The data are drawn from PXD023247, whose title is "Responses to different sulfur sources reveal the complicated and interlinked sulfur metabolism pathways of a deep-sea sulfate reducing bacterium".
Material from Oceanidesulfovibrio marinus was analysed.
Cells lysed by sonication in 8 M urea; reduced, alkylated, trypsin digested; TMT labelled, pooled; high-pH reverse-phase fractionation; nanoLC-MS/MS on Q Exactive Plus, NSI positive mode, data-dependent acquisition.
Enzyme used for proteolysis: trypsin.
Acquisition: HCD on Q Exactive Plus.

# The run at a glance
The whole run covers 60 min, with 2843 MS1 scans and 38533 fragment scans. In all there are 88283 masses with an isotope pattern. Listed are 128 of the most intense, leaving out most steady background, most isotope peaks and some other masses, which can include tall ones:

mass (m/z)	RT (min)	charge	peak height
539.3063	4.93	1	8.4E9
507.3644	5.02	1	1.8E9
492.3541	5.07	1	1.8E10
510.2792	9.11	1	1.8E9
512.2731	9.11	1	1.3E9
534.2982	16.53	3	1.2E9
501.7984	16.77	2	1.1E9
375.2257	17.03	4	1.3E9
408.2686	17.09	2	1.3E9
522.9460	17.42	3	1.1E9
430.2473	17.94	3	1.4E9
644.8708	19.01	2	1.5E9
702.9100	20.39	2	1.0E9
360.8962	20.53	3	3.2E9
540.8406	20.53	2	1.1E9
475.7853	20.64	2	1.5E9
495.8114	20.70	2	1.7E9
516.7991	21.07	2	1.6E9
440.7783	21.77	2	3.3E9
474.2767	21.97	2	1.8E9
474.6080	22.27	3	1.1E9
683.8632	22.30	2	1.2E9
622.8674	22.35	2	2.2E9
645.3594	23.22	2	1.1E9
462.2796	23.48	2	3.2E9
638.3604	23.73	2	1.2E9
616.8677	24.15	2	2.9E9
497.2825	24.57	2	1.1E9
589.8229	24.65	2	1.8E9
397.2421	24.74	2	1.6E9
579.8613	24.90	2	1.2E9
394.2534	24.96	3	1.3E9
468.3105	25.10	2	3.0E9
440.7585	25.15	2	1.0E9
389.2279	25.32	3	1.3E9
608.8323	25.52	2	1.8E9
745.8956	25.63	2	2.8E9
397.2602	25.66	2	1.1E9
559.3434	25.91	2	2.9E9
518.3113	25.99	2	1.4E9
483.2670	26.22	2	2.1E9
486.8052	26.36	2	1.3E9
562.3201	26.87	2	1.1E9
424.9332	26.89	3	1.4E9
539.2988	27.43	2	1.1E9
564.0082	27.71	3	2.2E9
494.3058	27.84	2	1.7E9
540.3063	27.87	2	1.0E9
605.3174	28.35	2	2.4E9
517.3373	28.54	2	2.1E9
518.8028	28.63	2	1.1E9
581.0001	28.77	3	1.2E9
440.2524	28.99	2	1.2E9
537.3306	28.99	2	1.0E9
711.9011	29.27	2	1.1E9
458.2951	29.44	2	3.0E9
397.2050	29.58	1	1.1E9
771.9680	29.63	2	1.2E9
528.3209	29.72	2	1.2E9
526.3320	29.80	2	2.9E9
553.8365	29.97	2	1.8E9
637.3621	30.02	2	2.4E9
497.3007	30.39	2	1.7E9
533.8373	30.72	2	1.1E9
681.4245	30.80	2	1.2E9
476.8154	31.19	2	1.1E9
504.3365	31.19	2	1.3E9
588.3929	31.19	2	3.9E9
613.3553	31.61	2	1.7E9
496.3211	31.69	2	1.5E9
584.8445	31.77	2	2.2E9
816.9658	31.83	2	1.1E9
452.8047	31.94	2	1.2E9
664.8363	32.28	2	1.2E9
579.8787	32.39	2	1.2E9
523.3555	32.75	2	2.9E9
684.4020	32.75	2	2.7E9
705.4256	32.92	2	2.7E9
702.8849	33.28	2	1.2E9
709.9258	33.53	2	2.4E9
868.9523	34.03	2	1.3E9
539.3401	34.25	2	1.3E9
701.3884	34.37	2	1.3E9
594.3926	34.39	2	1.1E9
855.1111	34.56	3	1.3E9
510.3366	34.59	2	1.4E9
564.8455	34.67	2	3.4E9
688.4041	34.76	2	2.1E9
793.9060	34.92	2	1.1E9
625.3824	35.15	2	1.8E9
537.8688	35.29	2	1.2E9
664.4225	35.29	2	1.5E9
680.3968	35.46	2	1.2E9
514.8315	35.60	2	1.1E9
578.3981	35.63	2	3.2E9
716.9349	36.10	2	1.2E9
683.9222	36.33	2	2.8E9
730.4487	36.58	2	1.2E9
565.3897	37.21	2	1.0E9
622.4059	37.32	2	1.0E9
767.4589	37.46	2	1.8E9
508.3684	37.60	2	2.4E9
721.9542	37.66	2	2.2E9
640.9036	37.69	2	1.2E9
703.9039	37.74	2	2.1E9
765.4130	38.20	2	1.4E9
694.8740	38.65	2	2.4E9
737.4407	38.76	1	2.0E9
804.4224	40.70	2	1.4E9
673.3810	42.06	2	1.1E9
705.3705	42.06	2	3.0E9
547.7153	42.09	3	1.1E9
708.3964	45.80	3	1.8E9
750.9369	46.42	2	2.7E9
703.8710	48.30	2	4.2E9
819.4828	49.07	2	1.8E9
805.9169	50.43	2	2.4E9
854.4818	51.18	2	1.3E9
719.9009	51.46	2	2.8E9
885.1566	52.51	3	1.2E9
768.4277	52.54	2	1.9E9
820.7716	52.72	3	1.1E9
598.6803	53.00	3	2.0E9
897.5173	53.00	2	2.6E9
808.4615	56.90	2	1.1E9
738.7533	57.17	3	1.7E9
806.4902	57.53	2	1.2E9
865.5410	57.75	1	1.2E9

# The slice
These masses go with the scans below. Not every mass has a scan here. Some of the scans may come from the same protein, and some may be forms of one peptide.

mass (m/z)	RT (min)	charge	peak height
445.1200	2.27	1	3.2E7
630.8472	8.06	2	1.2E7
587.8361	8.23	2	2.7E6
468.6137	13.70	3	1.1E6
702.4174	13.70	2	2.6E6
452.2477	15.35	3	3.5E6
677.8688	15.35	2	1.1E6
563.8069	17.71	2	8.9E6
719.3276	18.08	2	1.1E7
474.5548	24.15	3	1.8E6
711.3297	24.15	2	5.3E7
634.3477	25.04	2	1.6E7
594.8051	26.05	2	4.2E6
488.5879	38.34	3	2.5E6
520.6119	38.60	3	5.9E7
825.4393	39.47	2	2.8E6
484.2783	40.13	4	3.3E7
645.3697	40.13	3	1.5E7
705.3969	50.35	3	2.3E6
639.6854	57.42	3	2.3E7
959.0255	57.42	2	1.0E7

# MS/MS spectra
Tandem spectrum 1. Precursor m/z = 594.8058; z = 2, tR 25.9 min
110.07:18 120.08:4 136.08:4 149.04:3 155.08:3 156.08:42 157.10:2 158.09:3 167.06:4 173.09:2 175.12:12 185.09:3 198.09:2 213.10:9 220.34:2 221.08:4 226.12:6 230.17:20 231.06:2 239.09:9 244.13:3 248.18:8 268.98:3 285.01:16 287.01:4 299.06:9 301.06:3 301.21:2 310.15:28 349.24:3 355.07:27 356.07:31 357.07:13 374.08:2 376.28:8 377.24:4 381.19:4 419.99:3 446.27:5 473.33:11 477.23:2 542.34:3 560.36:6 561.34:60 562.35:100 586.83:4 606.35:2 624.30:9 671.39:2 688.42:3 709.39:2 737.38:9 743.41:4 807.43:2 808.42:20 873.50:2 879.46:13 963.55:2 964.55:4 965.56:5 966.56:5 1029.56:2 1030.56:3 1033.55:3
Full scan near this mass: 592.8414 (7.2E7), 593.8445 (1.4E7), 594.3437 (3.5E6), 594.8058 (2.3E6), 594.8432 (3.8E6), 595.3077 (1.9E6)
Annotated peaks: 156.08: y1 +H; 213.10: y2 +G; 310.15: y3 +P; 381.19: y4 +A; 477.23: b2 +(+229.16)-SC(+57.02); 624.30: b3 +F; 737.38: b4 +I; 808.42: b5 +A; 879.46: b6 +A; 709.39: a4; 226.12: int(APG); 110.07: immonium H; 120.08: immonium F; 230.17: tag ion
Best match: (+229.16)-SC(+57.02)FIAAPGH
Est. probability: 99%
From: DNA polymerase I (E8L03_15100, A0ABX6NIY4)

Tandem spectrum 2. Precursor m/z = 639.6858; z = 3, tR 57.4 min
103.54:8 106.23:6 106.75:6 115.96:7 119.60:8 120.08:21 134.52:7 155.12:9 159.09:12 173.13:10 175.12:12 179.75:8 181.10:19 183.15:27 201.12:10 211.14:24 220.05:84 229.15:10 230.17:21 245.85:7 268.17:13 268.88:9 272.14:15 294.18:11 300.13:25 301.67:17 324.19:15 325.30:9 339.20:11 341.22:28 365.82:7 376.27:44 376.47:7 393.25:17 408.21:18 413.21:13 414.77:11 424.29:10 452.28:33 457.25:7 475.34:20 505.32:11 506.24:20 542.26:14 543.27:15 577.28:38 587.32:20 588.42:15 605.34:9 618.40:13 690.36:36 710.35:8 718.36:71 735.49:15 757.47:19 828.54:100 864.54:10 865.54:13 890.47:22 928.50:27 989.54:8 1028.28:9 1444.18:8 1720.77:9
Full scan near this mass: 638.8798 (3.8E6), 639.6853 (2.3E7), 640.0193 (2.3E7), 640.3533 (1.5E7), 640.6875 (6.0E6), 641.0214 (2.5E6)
Annotated peaks: 175.12: y1 +R; 506.24: y4 +AME; 577.28: y5 +A; 690.36: y6 +L; 890.47: y8 +TV; 989.54: y9 +V; 587.32: b3 +(+229.16)-DLE; 718.36: b4 +M; 928.50: b6 +PL; 230.17: tag ion
Best match: (+229.16)-DLEMPLVTVLAAMER
Est. probability: 99%
From: DNA polymerase I (E8L03_15100, A0ABX6NIY4)

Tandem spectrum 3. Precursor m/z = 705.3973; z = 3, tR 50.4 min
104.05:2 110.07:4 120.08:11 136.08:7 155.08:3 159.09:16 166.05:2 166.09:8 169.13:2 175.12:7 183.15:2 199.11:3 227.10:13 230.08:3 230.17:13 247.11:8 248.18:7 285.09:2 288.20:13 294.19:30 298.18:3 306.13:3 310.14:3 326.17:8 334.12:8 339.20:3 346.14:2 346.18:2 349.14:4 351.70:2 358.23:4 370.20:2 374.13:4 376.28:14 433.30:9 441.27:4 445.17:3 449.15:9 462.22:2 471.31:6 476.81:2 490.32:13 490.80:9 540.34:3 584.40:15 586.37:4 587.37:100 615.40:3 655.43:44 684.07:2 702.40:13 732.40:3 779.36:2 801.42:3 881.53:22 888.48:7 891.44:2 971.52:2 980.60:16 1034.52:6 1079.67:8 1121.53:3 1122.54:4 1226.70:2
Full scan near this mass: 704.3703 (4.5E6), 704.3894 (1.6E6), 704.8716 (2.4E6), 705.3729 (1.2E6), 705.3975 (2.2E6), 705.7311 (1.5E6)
Annotated peaks: 376.28: y1 +K(+229.16); 433.30: y2 +G; 490.32: y3 +G; 587.37: y4 +P; 294.19: y4^2; 702.40: y5 +D; 351.70: y5^2; 888.48: y6 +W; 358.23: b1 +(+229.16)-Q; 471.31: b2 +L; 584.40: b3 +L; 655.43: b4 +A; 881.53: b6 +PE; 980.60: b7 +V; 1079.67: b8 +V; 1226.70: b9 +M(+15.99); 971.52: y7-CH4SO; 155.08: int(PG); 199.11: int(PE-CO); 227.10: int(PE); 247.11: int(VM(+15.99)); 306.13: int(M(+15.99)W-CO); 326.17: int(PEV); 334.12: int(M(+15.99)W); 346.18: int(VVM(+15.99)); 449.15: int(M(+15.99)WD); 104.05: immonium M; 159.09: immonium W; 230.17: tag ion
Best match: (+229.16)-QLLAPEVVM(+15.99)WDPGGK(+229.16)
Est. probability: 99%
From: DNA polymerase I (E8L03_15100, A0ABX6NIY4)

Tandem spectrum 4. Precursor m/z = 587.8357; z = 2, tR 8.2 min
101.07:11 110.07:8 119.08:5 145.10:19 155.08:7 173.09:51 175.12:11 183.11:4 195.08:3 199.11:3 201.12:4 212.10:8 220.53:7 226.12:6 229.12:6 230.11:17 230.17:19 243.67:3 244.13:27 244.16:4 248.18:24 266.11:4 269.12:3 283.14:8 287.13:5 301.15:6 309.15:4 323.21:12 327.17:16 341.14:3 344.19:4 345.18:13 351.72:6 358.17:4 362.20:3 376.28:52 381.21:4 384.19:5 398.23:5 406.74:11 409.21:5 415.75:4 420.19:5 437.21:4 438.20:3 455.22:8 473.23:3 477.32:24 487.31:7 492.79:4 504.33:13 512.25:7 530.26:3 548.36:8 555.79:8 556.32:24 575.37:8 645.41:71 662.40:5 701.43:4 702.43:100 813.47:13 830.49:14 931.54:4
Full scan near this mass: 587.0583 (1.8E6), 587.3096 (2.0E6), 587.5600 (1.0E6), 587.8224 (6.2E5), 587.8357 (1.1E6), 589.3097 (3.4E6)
Annotated peaks: 376.28: y1 +K(+229.16); 477.32: y2 +T; 548.36: y3 +A; 645.41: y4 +P; 702.43: y5 +G; 351.72: y5^2; 830.49: y6 +Q; 415.75: y6^2; 931.54: y7 +T; 173.09: b2 +TA; 244.13: b3 +A; 345.18: b4 +T; 473.23: b5 +Q; 530.26: b6 +G; 813.47: y6-NH3; 406.74: y6-H2O^2; 492.79: y8-H2O^2; 155.08: b2-H2O; 226.12: b3-H2O; 327.17: b4-H2O; 455.22: b5-H2O; 512.25: b6-H2O; 145.10: a2; 212.10: int(TQ-H2O); 230.11: int(TQ); 269.12: int(TQG-H2O); 283.14: int(QGP); 287.13: int(TQG); 301.15: int(ATQ); 358.17: int(ATQG); 384.19: int(TQGP); 101.07: immonium Q; 230.17: tag ion
Best match: TAATQGPATK(+229.16)
Est. probability: 99%
From: Lipoprotein (E8L03_02075, A0ABX6NB20)

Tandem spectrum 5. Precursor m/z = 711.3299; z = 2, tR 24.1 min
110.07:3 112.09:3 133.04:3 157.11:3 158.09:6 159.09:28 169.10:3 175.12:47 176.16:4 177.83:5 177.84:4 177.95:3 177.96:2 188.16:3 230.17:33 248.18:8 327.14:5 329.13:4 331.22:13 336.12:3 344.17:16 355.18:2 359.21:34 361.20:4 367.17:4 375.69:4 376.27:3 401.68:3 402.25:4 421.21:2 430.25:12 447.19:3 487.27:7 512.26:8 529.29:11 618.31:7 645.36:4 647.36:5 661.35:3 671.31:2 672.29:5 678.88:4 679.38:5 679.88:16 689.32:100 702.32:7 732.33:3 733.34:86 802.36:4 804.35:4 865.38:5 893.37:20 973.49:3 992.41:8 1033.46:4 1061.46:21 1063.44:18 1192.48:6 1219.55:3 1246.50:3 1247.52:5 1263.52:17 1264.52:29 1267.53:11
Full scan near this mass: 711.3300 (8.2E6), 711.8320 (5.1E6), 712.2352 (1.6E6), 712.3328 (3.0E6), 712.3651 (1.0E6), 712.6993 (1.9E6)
Annotated peaks: 175.12: y1 +R; 361.20: y2 +W; 529.29: y4 +PA; 689.32: y5 +C(+57.02); 804.35: y6 +D; 992.41: y8 +GM; 1063.44: y9 +A; 359.21: b1 +(+229.16)-E; 430.25: b2 +A; 487.27: b3 +G; 618.31: b4 +M; 733.34: b5 +D; 893.37: b6 +C(+57.02); 1061.46: b8 +PA; 157.11: y1-H2O; 158.09: y1-NH3; 344.17: y2-NH3; 512.26: y4-NH3; 672.29: y5-NH3; 331.22: a1; 402.25: a2; 865.38: a6; 1033.46: a8; 702.32: precursor-H2O^2; 169.10: int(PA); 329.13: int(C(+57.02)PA); 355.18: int(PAW); 112.09: immonium R-NH3; 133.04: immonium C(cam); 159.09: immonium W; 230.17: tag ion
Best match: (+229.16)-EAGMDC(+57.02)PAWR
Est. probability: 99%
From: Lipoprotein (E8L03_02075, A0ABX6NB20)

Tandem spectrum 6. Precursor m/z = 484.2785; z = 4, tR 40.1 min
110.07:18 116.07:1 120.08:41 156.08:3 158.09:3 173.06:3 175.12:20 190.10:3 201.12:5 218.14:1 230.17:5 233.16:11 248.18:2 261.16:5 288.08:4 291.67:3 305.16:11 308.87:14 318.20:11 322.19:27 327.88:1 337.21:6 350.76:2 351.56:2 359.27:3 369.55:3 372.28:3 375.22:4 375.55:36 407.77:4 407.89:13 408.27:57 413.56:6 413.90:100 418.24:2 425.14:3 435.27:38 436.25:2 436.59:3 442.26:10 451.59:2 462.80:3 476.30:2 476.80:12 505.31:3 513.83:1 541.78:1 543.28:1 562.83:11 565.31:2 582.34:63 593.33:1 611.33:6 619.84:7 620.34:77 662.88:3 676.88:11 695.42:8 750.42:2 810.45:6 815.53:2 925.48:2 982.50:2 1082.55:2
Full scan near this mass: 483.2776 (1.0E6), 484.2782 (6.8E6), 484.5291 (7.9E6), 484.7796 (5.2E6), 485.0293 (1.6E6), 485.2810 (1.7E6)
Annotated peaks: 175.12: y1 +R; 322.19: y2 +F; 435.27: y3 +I; 218.14: y3^2; 582.34: y4 +F; 291.67: y4^2; 695.42: y5 +I; 810.45: y6 +D; 925.48: y7 +D; 982.50: y8 +G; 350.76: b2^2 +(+229.16)-LK(+229.16); 815.53: b3 +D; 408.27: b3^2; 476.80: b4^2 +H; 318.20: b4^3; 505.31: b5^2 +G; 337.21: b5^3; 562.83: b6^2 +D; 375.55: b6^3; 620.34: b7^2 +D; 413.90: b7^3; 676.88: b8^2 +I; 451.59: b8^3; 750.42: b9^2 +F; 158.09: y1-NH3; 305.16: y2-NH3; 418.24: y3-NH3; 565.31: y4-NH3; 611.33: b7-H2O^2; 173.06: int(GD); 233.16: int(IF-CO); 261.16: int(IF); 288.08: int(GDD); 425.14: int(DHGD); 110.07: immonium H; 120.08: immonium F; 230.17: tag ion
Best match: (+229.16)-LK(+229.16)DHGDDIFIFR
Est. probability: 99%
From: DNA polymerase I (E8L03_15100, A0ABX6NIY4)

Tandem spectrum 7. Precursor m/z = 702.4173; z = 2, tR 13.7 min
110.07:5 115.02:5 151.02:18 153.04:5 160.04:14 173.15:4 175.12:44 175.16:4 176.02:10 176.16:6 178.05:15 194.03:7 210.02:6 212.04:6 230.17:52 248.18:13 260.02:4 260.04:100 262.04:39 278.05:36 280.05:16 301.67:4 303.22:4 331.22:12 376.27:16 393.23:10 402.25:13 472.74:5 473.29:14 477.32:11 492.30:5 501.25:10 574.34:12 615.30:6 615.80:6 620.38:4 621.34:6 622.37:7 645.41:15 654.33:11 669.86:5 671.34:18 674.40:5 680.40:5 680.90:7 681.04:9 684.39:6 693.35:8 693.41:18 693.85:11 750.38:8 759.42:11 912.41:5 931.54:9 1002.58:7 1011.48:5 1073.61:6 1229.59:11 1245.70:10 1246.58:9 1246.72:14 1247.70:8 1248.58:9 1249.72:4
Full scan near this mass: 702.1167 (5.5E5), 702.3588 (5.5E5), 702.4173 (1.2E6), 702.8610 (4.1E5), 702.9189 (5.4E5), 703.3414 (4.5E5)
Relative to scan 4, this peptide measures about 229.16 Da heavier. Recurring here: that scan's y1, y2, y4 and y7. Shifted by that mass: scan 4's b2 to 402.25, b3 to 473.29, b4 to 574.34, b6 to 759.42.
Annotated peaks: 376.27: y1 +K(+229.16); 477.32: y2 +T; 645.41: y4 +PA; 931.54: y7 +TQG; 1002.58: y8 +A; 1073.61: y9 +A; 331.22: b1 +(+229.16)-T; 402.25: b2 +A; 473.29: b3 +A; 574.34: b4 +T; 759.42: b6 +QG; 684.39: b5-H2O; 303.22: a1; 693.41: precursor-H2O^2; 230.17: tag ion
Best match: (+229.16)-TAATQGPATK(+229.16)
Est. probability: 99%
From: Lipoprotein (E8L03_02075, A0ABX6NB20)
Likely interfering peptide: (+229.16)-YVEEGHGIDR [z=2] - 175.12: y1; 492.30: b2; 621.34: b3; 654.33: y6; 750.38: b4; 912.41: y8; 1011.48: y9; 1229.59: b9

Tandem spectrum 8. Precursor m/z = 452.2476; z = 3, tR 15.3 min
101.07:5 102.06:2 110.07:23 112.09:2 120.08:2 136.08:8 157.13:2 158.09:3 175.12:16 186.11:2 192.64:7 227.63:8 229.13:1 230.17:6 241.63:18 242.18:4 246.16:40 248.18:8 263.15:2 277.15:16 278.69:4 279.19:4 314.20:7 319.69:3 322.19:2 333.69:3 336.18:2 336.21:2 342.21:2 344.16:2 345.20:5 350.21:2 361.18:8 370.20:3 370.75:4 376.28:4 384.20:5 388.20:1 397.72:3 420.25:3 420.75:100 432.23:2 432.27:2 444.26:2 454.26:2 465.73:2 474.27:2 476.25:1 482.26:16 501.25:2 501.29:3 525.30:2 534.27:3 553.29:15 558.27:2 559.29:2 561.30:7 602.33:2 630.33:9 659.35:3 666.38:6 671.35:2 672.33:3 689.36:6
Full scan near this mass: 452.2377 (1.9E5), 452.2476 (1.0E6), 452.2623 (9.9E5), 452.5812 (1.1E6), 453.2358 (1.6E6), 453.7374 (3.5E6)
Annotated peaks: 175.12: y1 +R; 246.16: y2 +A; 361.18: y3 +N(+0.98); 474.27: y4 +L; 561.30: y5 +S; 689.36: y6 +Q; 345.20: b1 +(+229.16)-D; 482.26: b2 +H; 241.63: b2^2; 553.29: b3 +A; 277.15: b3^2; 666.38: b4 +L; 333.69: b4^2; 397.72: b5^2 +Q; 158.09: y1-NH3; 229.13: y2-NH3; 344.16: y3-NH3; 671.35: y6-H2O; 672.33: y6-NH3; 336.18: y6-H2O^2; 432.23: b6-H2O^2; 454.26: a2; 525.30: a3; 322.19: int(HAL); 101.07: immonium Q; 110.07: immonium H; 112.09: immonium R-NH3; 230.17: tag ion
Best match: (+229.16)-DHALQSLN(+0.98)AR
Est. probability: 99%
From: DNA polymerase I (E8L03_15100, A0ABX6NIY4)

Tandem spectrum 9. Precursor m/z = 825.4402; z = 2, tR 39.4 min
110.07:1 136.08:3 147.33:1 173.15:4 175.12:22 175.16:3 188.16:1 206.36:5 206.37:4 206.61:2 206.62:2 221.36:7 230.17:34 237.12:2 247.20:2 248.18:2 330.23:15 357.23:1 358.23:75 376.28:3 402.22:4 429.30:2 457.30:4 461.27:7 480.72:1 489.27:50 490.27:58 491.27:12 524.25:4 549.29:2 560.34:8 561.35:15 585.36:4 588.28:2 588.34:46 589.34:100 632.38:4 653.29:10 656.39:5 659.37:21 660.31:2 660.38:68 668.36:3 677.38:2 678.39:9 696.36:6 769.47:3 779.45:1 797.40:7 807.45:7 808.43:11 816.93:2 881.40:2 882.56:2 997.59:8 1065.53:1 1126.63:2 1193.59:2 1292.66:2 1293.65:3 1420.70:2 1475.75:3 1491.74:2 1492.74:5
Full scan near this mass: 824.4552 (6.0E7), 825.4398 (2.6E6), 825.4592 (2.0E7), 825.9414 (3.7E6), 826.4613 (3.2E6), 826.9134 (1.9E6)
Annotated peaks: 175.12: y1 +R; 524.25: y4 +AYD; 653.29: y5 +E; 881.40: y7 +LD; 1065.53: y9 +AI; 1193.59: y10 +Q; 1292.66: y11 +V; 358.23: b1 +(+229.16)-Q; 457.30: b2 +V; 585.36: b3 +Q; 656.39: b4 +A; 769.47: b5 +I; 882.56: b6 +L; 997.59: b7 +D; 1126.63: b8 +E; 1475.75: b11 +AYD; 588.28: y10-H2O^2; 330.23: a1; 429.30: a2; 816.93: precursor-NH3^2; 136.08: immonium Y; 230.17: tag ion; 1293.65: y11 13C
Best match: (+229.16)-QVQAILDEAYDR
Est. probability: 99%
From: ATP-dependent zinc metalloprotease FtsH (hflB, A0ABX6NJG0)

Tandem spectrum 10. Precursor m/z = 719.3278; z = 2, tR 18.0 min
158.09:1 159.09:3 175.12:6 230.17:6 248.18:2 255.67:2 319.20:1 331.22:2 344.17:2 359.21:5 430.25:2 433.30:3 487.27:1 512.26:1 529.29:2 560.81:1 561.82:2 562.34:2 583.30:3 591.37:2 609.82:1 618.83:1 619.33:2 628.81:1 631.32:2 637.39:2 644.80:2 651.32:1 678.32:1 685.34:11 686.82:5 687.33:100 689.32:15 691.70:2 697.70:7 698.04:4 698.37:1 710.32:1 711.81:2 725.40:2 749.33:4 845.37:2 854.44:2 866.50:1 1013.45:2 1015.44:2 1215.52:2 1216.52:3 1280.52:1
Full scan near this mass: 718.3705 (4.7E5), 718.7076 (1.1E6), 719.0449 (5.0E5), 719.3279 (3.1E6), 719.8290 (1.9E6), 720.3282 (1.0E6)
Compared with scan 5, this peptide measures about 16.00 Da heavier. Shared peaks include that scan's b1, b2, b3, y1, y4 and y5. Moved by the same mass: scan 5's b5 to 749.33.
Annotated peaks: 175.12: y1 +R; 529.29: y4 +PAW; 689.32: y5 +C(+57.02); 359.21: b1 +(+229.16)-E; 430.25: b2 +A; 487.27: b3 +G; 749.33: b5 +M(+15.99)D; 158.09: y1-NH3; 344.17: y2-NH3; 512.26: y4-NH3; 1015.44: y9-CH4SO; 685.34: b5-CH4SO; 845.37: b6-CH4SO; 1013.45: b8-CH4SO; 331.22: a1; 687.33: precursor-CH4SO^2; 710.32: precursor-H2O^2; 159.09: immonium W; 230.17: tag ion
Best match: (+229.16)-EAGM(+15.99)DC(+57.02)PAWR
Est. probability: 99%
From: Lipoprotein (E8L03_02075, A0ABX6NB20)

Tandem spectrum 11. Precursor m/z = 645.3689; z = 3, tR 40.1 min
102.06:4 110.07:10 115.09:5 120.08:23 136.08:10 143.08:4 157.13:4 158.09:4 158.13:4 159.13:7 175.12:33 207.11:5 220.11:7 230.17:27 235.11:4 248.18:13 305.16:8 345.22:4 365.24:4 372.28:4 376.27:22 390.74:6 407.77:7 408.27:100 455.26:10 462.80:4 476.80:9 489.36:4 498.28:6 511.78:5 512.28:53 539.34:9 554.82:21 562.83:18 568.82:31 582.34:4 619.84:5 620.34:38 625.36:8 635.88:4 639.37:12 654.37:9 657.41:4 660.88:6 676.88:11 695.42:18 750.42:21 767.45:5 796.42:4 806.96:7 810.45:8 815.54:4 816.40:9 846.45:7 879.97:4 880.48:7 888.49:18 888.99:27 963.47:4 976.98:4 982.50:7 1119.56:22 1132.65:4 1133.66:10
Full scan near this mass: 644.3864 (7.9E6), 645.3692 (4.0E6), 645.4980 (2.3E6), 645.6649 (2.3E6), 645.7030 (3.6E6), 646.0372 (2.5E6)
Same neutral mass as scan 6, at another charge and at about the same time. Recurring here: scan 6's b7^2, b8^2, b9^2, y1, y4, y5, y6 and y8.
Annotated peaks: 175.12: y1 +R; 582.34: y4 +FIF; 695.42: y5 +I; 810.45: y6 +D; 982.50: y8 +GD; 1119.56: y9 +H; 796.42: y11^2 +K(+229.16)D; 815.54: b3 +(+229.16)-LK(+229.16)D; 408.27: b3^2; 476.80: b4^2 +H; 562.83: b6^2 +GD; 620.34: b7^2 +D; 676.88: b8^2 +I; 750.42: b9^2 +F; 806.96: b10^2 +I; 158.09: y1-NH3; 305.16: y2-NH3; 639.37: precursor-H2O^3; 110.07: immonium H; 120.08: immonium F; 230.17: tag ion
Best match: (+229.16)-LK(+229.16)DHGDDIFIFR
Est. probability: 99%
From: DNA polymerase I (E8L03_15100, A0ABX6NIY4)

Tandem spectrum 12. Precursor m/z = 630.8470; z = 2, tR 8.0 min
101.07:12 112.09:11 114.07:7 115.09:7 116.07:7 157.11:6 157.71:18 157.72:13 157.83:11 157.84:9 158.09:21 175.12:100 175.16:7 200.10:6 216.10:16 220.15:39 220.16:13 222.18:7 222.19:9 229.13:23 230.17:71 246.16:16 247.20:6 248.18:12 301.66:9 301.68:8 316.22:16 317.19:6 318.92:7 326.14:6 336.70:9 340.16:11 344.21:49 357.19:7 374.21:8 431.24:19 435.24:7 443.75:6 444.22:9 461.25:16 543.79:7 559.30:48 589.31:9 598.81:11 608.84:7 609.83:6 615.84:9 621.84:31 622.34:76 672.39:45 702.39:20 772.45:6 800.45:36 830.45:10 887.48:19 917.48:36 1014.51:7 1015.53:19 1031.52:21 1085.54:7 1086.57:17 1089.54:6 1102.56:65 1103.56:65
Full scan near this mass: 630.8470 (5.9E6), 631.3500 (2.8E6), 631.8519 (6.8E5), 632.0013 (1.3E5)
Annotated peaks: 175.12: y1 +R; 246.16: y2 +A; 374.21: y3 +Q; 461.25: y4 +S; 589.31: y5 +Q; 702.39: y6 +L; 830.45: y7 +Q; 917.48: y8 +S; 344.21: b1 +(+229.16)-N; 431.24: b2 +S; 559.30: b3 +Q; 672.39: b4 +L; 800.45: b5 +Q; 887.48: b6 +S; 1015.53: b7 +Q; 1086.57: b8 +A; 157.11: y1-H2O; 158.09: y1-NH3; 229.13: y2-NH3; 357.19: y3-NH3; 444.22: y4-NH3; 316.22: a1; 772.45: a5; 621.84: precursor-H2O^2; 622.34: precursor-NH3^2; 200.10: int(QA); 216.10: int(SQ); 101.07: immonium Q; 112.09: immonium R-NH3; 230.17: tag ion
Best match: (+229.16)-NSQLQSQAR
Est. probability: 99%
From: DNA polymerase I (E8L03_15100, A0ABX6NIY4)

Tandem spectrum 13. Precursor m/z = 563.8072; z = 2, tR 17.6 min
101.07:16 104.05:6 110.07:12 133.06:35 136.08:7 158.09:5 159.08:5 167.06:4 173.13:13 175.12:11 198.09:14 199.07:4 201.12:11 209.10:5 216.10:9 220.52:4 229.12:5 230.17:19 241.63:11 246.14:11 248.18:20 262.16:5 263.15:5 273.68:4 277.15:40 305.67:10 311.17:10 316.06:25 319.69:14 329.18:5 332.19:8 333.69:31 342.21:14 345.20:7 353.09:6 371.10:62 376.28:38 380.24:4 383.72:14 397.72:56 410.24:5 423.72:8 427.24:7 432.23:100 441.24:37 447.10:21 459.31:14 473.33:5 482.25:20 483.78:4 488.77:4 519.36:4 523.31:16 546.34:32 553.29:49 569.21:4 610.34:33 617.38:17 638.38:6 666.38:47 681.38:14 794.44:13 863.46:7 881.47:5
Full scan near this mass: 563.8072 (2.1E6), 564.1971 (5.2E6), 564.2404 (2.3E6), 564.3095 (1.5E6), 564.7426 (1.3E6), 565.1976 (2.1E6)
Relative to scan 8, the neutral mass is about 228.12 Da lighter. Shared peaks include scan 8's b1, b2, b3, b4, b4^2 and b5^2. Moved by the same mass: scan 8's y3 to 133.06 (y1 here), y4 to 246.14 (y2 here).
Annotated peaks: 133.06: y1 +N; 246.14: y2 +L; 345.20: b1 +(+229.16)-D; 482.25: b2 +H; 553.29: b3 +A; 666.38: b4 +L; 333.69: b4^2; 794.44: b5 +Q; 397.72: b5^2; 881.47: b6 +S; 441.24: b6^2; 229.12: y2-NH3; 863.46: b6-H2O; 432.23: b6-H2O^2; 488.77: b7-H2O^2; 638.38: a4; 173.13: int(SL-CO); 198.09: int(QS-H2O); 201.12: int(SL); 209.10: int(HA); 216.10: int(QS); 311.17: int(LQS-H2O); 329.18: int(LQS); 101.07: immonium Q; 110.07: immonium H; 230.17: tag ion
Best match: (+229.16)-DHALQSLN
Est. probability: 99%
From: DNA polymerase I (E8L03_15100, A0ABX6NIY4)

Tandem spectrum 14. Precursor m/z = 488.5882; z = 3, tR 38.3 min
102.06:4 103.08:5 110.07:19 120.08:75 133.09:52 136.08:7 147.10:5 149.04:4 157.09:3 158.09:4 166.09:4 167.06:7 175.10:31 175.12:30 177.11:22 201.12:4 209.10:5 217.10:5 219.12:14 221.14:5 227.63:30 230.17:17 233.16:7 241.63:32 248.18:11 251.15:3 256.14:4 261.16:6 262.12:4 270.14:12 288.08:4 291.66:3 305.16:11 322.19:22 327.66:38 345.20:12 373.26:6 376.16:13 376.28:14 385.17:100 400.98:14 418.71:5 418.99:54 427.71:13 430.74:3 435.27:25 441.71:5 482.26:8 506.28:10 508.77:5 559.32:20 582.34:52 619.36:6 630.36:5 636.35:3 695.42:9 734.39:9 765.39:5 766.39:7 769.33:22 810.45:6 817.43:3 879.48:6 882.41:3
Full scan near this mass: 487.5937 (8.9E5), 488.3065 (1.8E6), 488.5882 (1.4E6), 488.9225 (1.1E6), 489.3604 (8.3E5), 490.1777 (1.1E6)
Against scan 11, the neutral mass is about 470.34 Da lighter. The peaks in common include scan 11's y1, y4, y5 and y6. Moved by the same mass, divided by the ion's charge: that scan's b3 to 345.20 (b1 here), b4^2 to 241.63 (b2^2 here), b6^2 to 327.66 (b4^2 here), b7^2 to 385.17 (b5^2 here), b8^2 to 441.71 (b6^2 here).
Annotated peaks: 175.12: y1 +R; 322.19: y2 +F; 435.27: y3 +I; 582.34: y4 +F; 695.42: y5 +I; 810.45: y6 +D; 345.20: b1 +(+229.16)-D; 482.26: b2 +H; 241.63: b2^2; 270.14: b3^2 +G; 327.66: b4^2 +D; 769.33: b5 +D; 385.17: b5^2; 882.41: b6 +I; 441.71: b6^2; 158.09: y1-NH3; 305.16: y2-NH3; 376.16: b5-H2O^2; 233.16: int(IF-CO); 261.16: int(IF); 288.08: int(GDD); 110.07: immonium H; 120.08: immonium F; 230.17: tag ion
Best match: (+229.16)-DHGDDIFIFR
Est. probability: 99%
From: DNA polymerase I (E8L03_15100, A0ABX6NIY4)

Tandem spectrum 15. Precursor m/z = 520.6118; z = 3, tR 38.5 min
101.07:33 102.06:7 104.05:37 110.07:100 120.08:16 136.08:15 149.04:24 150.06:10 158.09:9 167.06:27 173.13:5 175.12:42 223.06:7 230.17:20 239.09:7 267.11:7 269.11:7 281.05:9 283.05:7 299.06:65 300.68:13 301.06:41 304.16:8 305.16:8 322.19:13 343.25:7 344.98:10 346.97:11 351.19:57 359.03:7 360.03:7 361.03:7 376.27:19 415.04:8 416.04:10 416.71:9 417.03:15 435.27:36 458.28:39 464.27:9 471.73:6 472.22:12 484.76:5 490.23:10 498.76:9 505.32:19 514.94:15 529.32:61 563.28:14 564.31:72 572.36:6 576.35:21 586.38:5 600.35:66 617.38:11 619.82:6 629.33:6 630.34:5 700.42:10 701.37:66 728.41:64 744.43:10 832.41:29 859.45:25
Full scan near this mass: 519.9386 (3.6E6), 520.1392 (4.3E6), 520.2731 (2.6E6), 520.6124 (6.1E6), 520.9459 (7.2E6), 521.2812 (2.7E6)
Annotated peaks: 175.12: y1 +R; 322.19: y2 +F; 435.27: y3 +L; 564.31: y4 +E; 701.37: y5 +H; 351.19: y5^2; 832.41: y6 +M; 416.71: y6^2; 343.25: b1 +(+229.16)-L; 458.28: b2 +D; 529.32: b3 +A; 600.35: b4 +A; 728.41: b5 +Q; 859.45: b6 +M; 498.76: b7^2 +H; 563.28: b8^2 +E; 619.82: b9^2 +L; 158.09: y1-NH3; 305.16: y2-NH3; 471.73: y7-H2O^2; 472.22: y7-NH3^2; 572.36: a4; 700.42: a5; 514.94: precursor-NH3^3; 267.11: int(HE); 269.11: int(MH); 101.07: immonium Q; 102.06: immonium E; 104.05: immonium M; 110.07: immonium H; 120.08: immonium F; 230.17: tag ion
Best match: (+229.16)-LDAAQMHELFR
Est. probability: 99%
From: DNA polymerase I (E8L03_15100, A0ABX6NIY4)

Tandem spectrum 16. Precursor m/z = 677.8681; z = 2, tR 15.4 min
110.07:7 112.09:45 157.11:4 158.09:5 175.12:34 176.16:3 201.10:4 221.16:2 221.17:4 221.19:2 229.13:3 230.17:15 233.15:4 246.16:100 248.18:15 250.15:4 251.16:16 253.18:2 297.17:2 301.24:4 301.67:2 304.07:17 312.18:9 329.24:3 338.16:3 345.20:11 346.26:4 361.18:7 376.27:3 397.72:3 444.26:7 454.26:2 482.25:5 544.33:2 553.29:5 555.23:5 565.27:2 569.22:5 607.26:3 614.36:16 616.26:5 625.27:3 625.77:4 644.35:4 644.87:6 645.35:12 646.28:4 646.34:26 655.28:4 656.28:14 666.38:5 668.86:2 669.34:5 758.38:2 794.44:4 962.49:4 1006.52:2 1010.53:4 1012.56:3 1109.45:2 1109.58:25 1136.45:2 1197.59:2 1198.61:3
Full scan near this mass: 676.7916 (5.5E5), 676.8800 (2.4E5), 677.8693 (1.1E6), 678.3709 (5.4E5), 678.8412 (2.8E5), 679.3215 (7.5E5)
The same neutral mass as scan 8, at another charge and at about the same time. Shared peaks include scan 8's b1, b2, b3, b4, b5^2, y1, y2 and y3.
Annotated peaks: 175.12: y1 +R; 246.16: y2 +A; 361.18: y3 +N(+0.98); 1010.53: y9; 345.20: b1 +(+229.16)-D; 482.25: b2 +H; 553.29: b3 +A; 666.38: b4 +L; 794.44: b5 +Q; 397.72: b5^2; 1109.58: b8 +SLN(+0.98); 157.11: y1-H2O; 158.09: y1-NH3; 229.13: y2-NH3; 454.26: a2; 668.86: precursor-H2O^2; 110.07: immonium H; 112.09: immonium R-NH3; 230.17: tag ion
Best match: (+229.16)-DHALQSLN(+0.98)AR
Est. probability: 99%
From: DNA polymerase I (E8L03_15100, A0ABX6NIY4)

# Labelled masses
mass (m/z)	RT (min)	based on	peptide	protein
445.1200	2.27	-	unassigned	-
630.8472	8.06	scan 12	(+229.16)-NSQLQSQAR	DNA polymerase I (A0ABX6NIY4)
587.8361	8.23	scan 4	TAATQGPATK(+229.16)	Lipoprotein (A0ABX6NB20)
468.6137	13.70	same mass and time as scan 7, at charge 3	(+229.16)-TAATQGPATK(+229.16)	Lipoprotein (A0ABX6NB20)
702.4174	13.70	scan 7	(+229.16)-TAATQGPATK(+229.16)	Lipoprotein (A0ABX6NB20)
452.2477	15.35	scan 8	(+229.16)-DHALQSLN(+0.98)AR	DNA polymerase I (A0ABX6NIY4)
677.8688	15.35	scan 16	(+229.16)-DHALQSLN(+0.98)AR	DNA polymerase I (A0ABX6NIY4)
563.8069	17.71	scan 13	(+229.16)-DHALQSLN	DNA polymerase I (A0ABX6NIY4)
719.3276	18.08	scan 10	(+229.16)-EAGM(+15.99)DC(+57.02)PAWR	Lipoprotein (A0ABX6NB20)
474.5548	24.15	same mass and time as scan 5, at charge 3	(+229.16)-EAGMDC(+57.02)PAWR	Lipoprotein (A0ABX6NB20)
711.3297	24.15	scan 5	(+229.16)-EAGMDC(+57.02)PAWR	Lipoprotein (A0ABX6NB20)
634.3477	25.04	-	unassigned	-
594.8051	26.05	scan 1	(+229.16)-SC(+57.02)FIAAPGH	DNA polymerase I (A0ABX6NIY4)
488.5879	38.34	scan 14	(+229.16)-DHGDDIFIFR	DNA polymerase I (A0ABX6NIY4)
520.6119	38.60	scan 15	(+229.16)-LDAAQMHELFR	DNA polymerase I (A0ABX6NIY4)
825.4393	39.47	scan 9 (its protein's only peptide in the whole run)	(+229.16)-QVQAILDEAYDR	hflB (rests on one peptide)
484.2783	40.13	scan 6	(+229.16)-LK(+229.16)DHGDDIFIFR	DNA polymerase I (A0ABX6NIY4)
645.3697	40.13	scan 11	(+229.16)-LK(+229.16)DHGDDIFIFR	DNA polymerase I (A0ABX6NIY4)
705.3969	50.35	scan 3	(+229.16)-QLLAPEVVM(+15.99)WDPGGK(+229.16)	DNA polymerase I (A0ABX6NIY4)
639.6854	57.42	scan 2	(+229.16)-DLEMPLVTVLAAMER	DNA polymerase I (A0ABX6NIY4)
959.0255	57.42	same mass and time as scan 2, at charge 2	(+229.16)-DLEMPLVTVLAAMER	DNA polymerase I (A0ABX6NIY4)

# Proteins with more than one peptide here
- Scans 1, 2, 3, 6, 8, 11, 12, 13, 14, 15 and 16: 9 peptides of DNA polymerase I (E8L03_15100, A0ABX6NIY4). These scans cover residues 147-161, 238-249, 454-479, 628-636, 769-777 and 803-812 of its 871 residues.
- Scans 4, 5, 7 and 10: 2 peptides of Lipoprotein (E8L03_02075, A0ABX6NB20). These scans cover residues 55-64 and 253-262 of its 291 residues.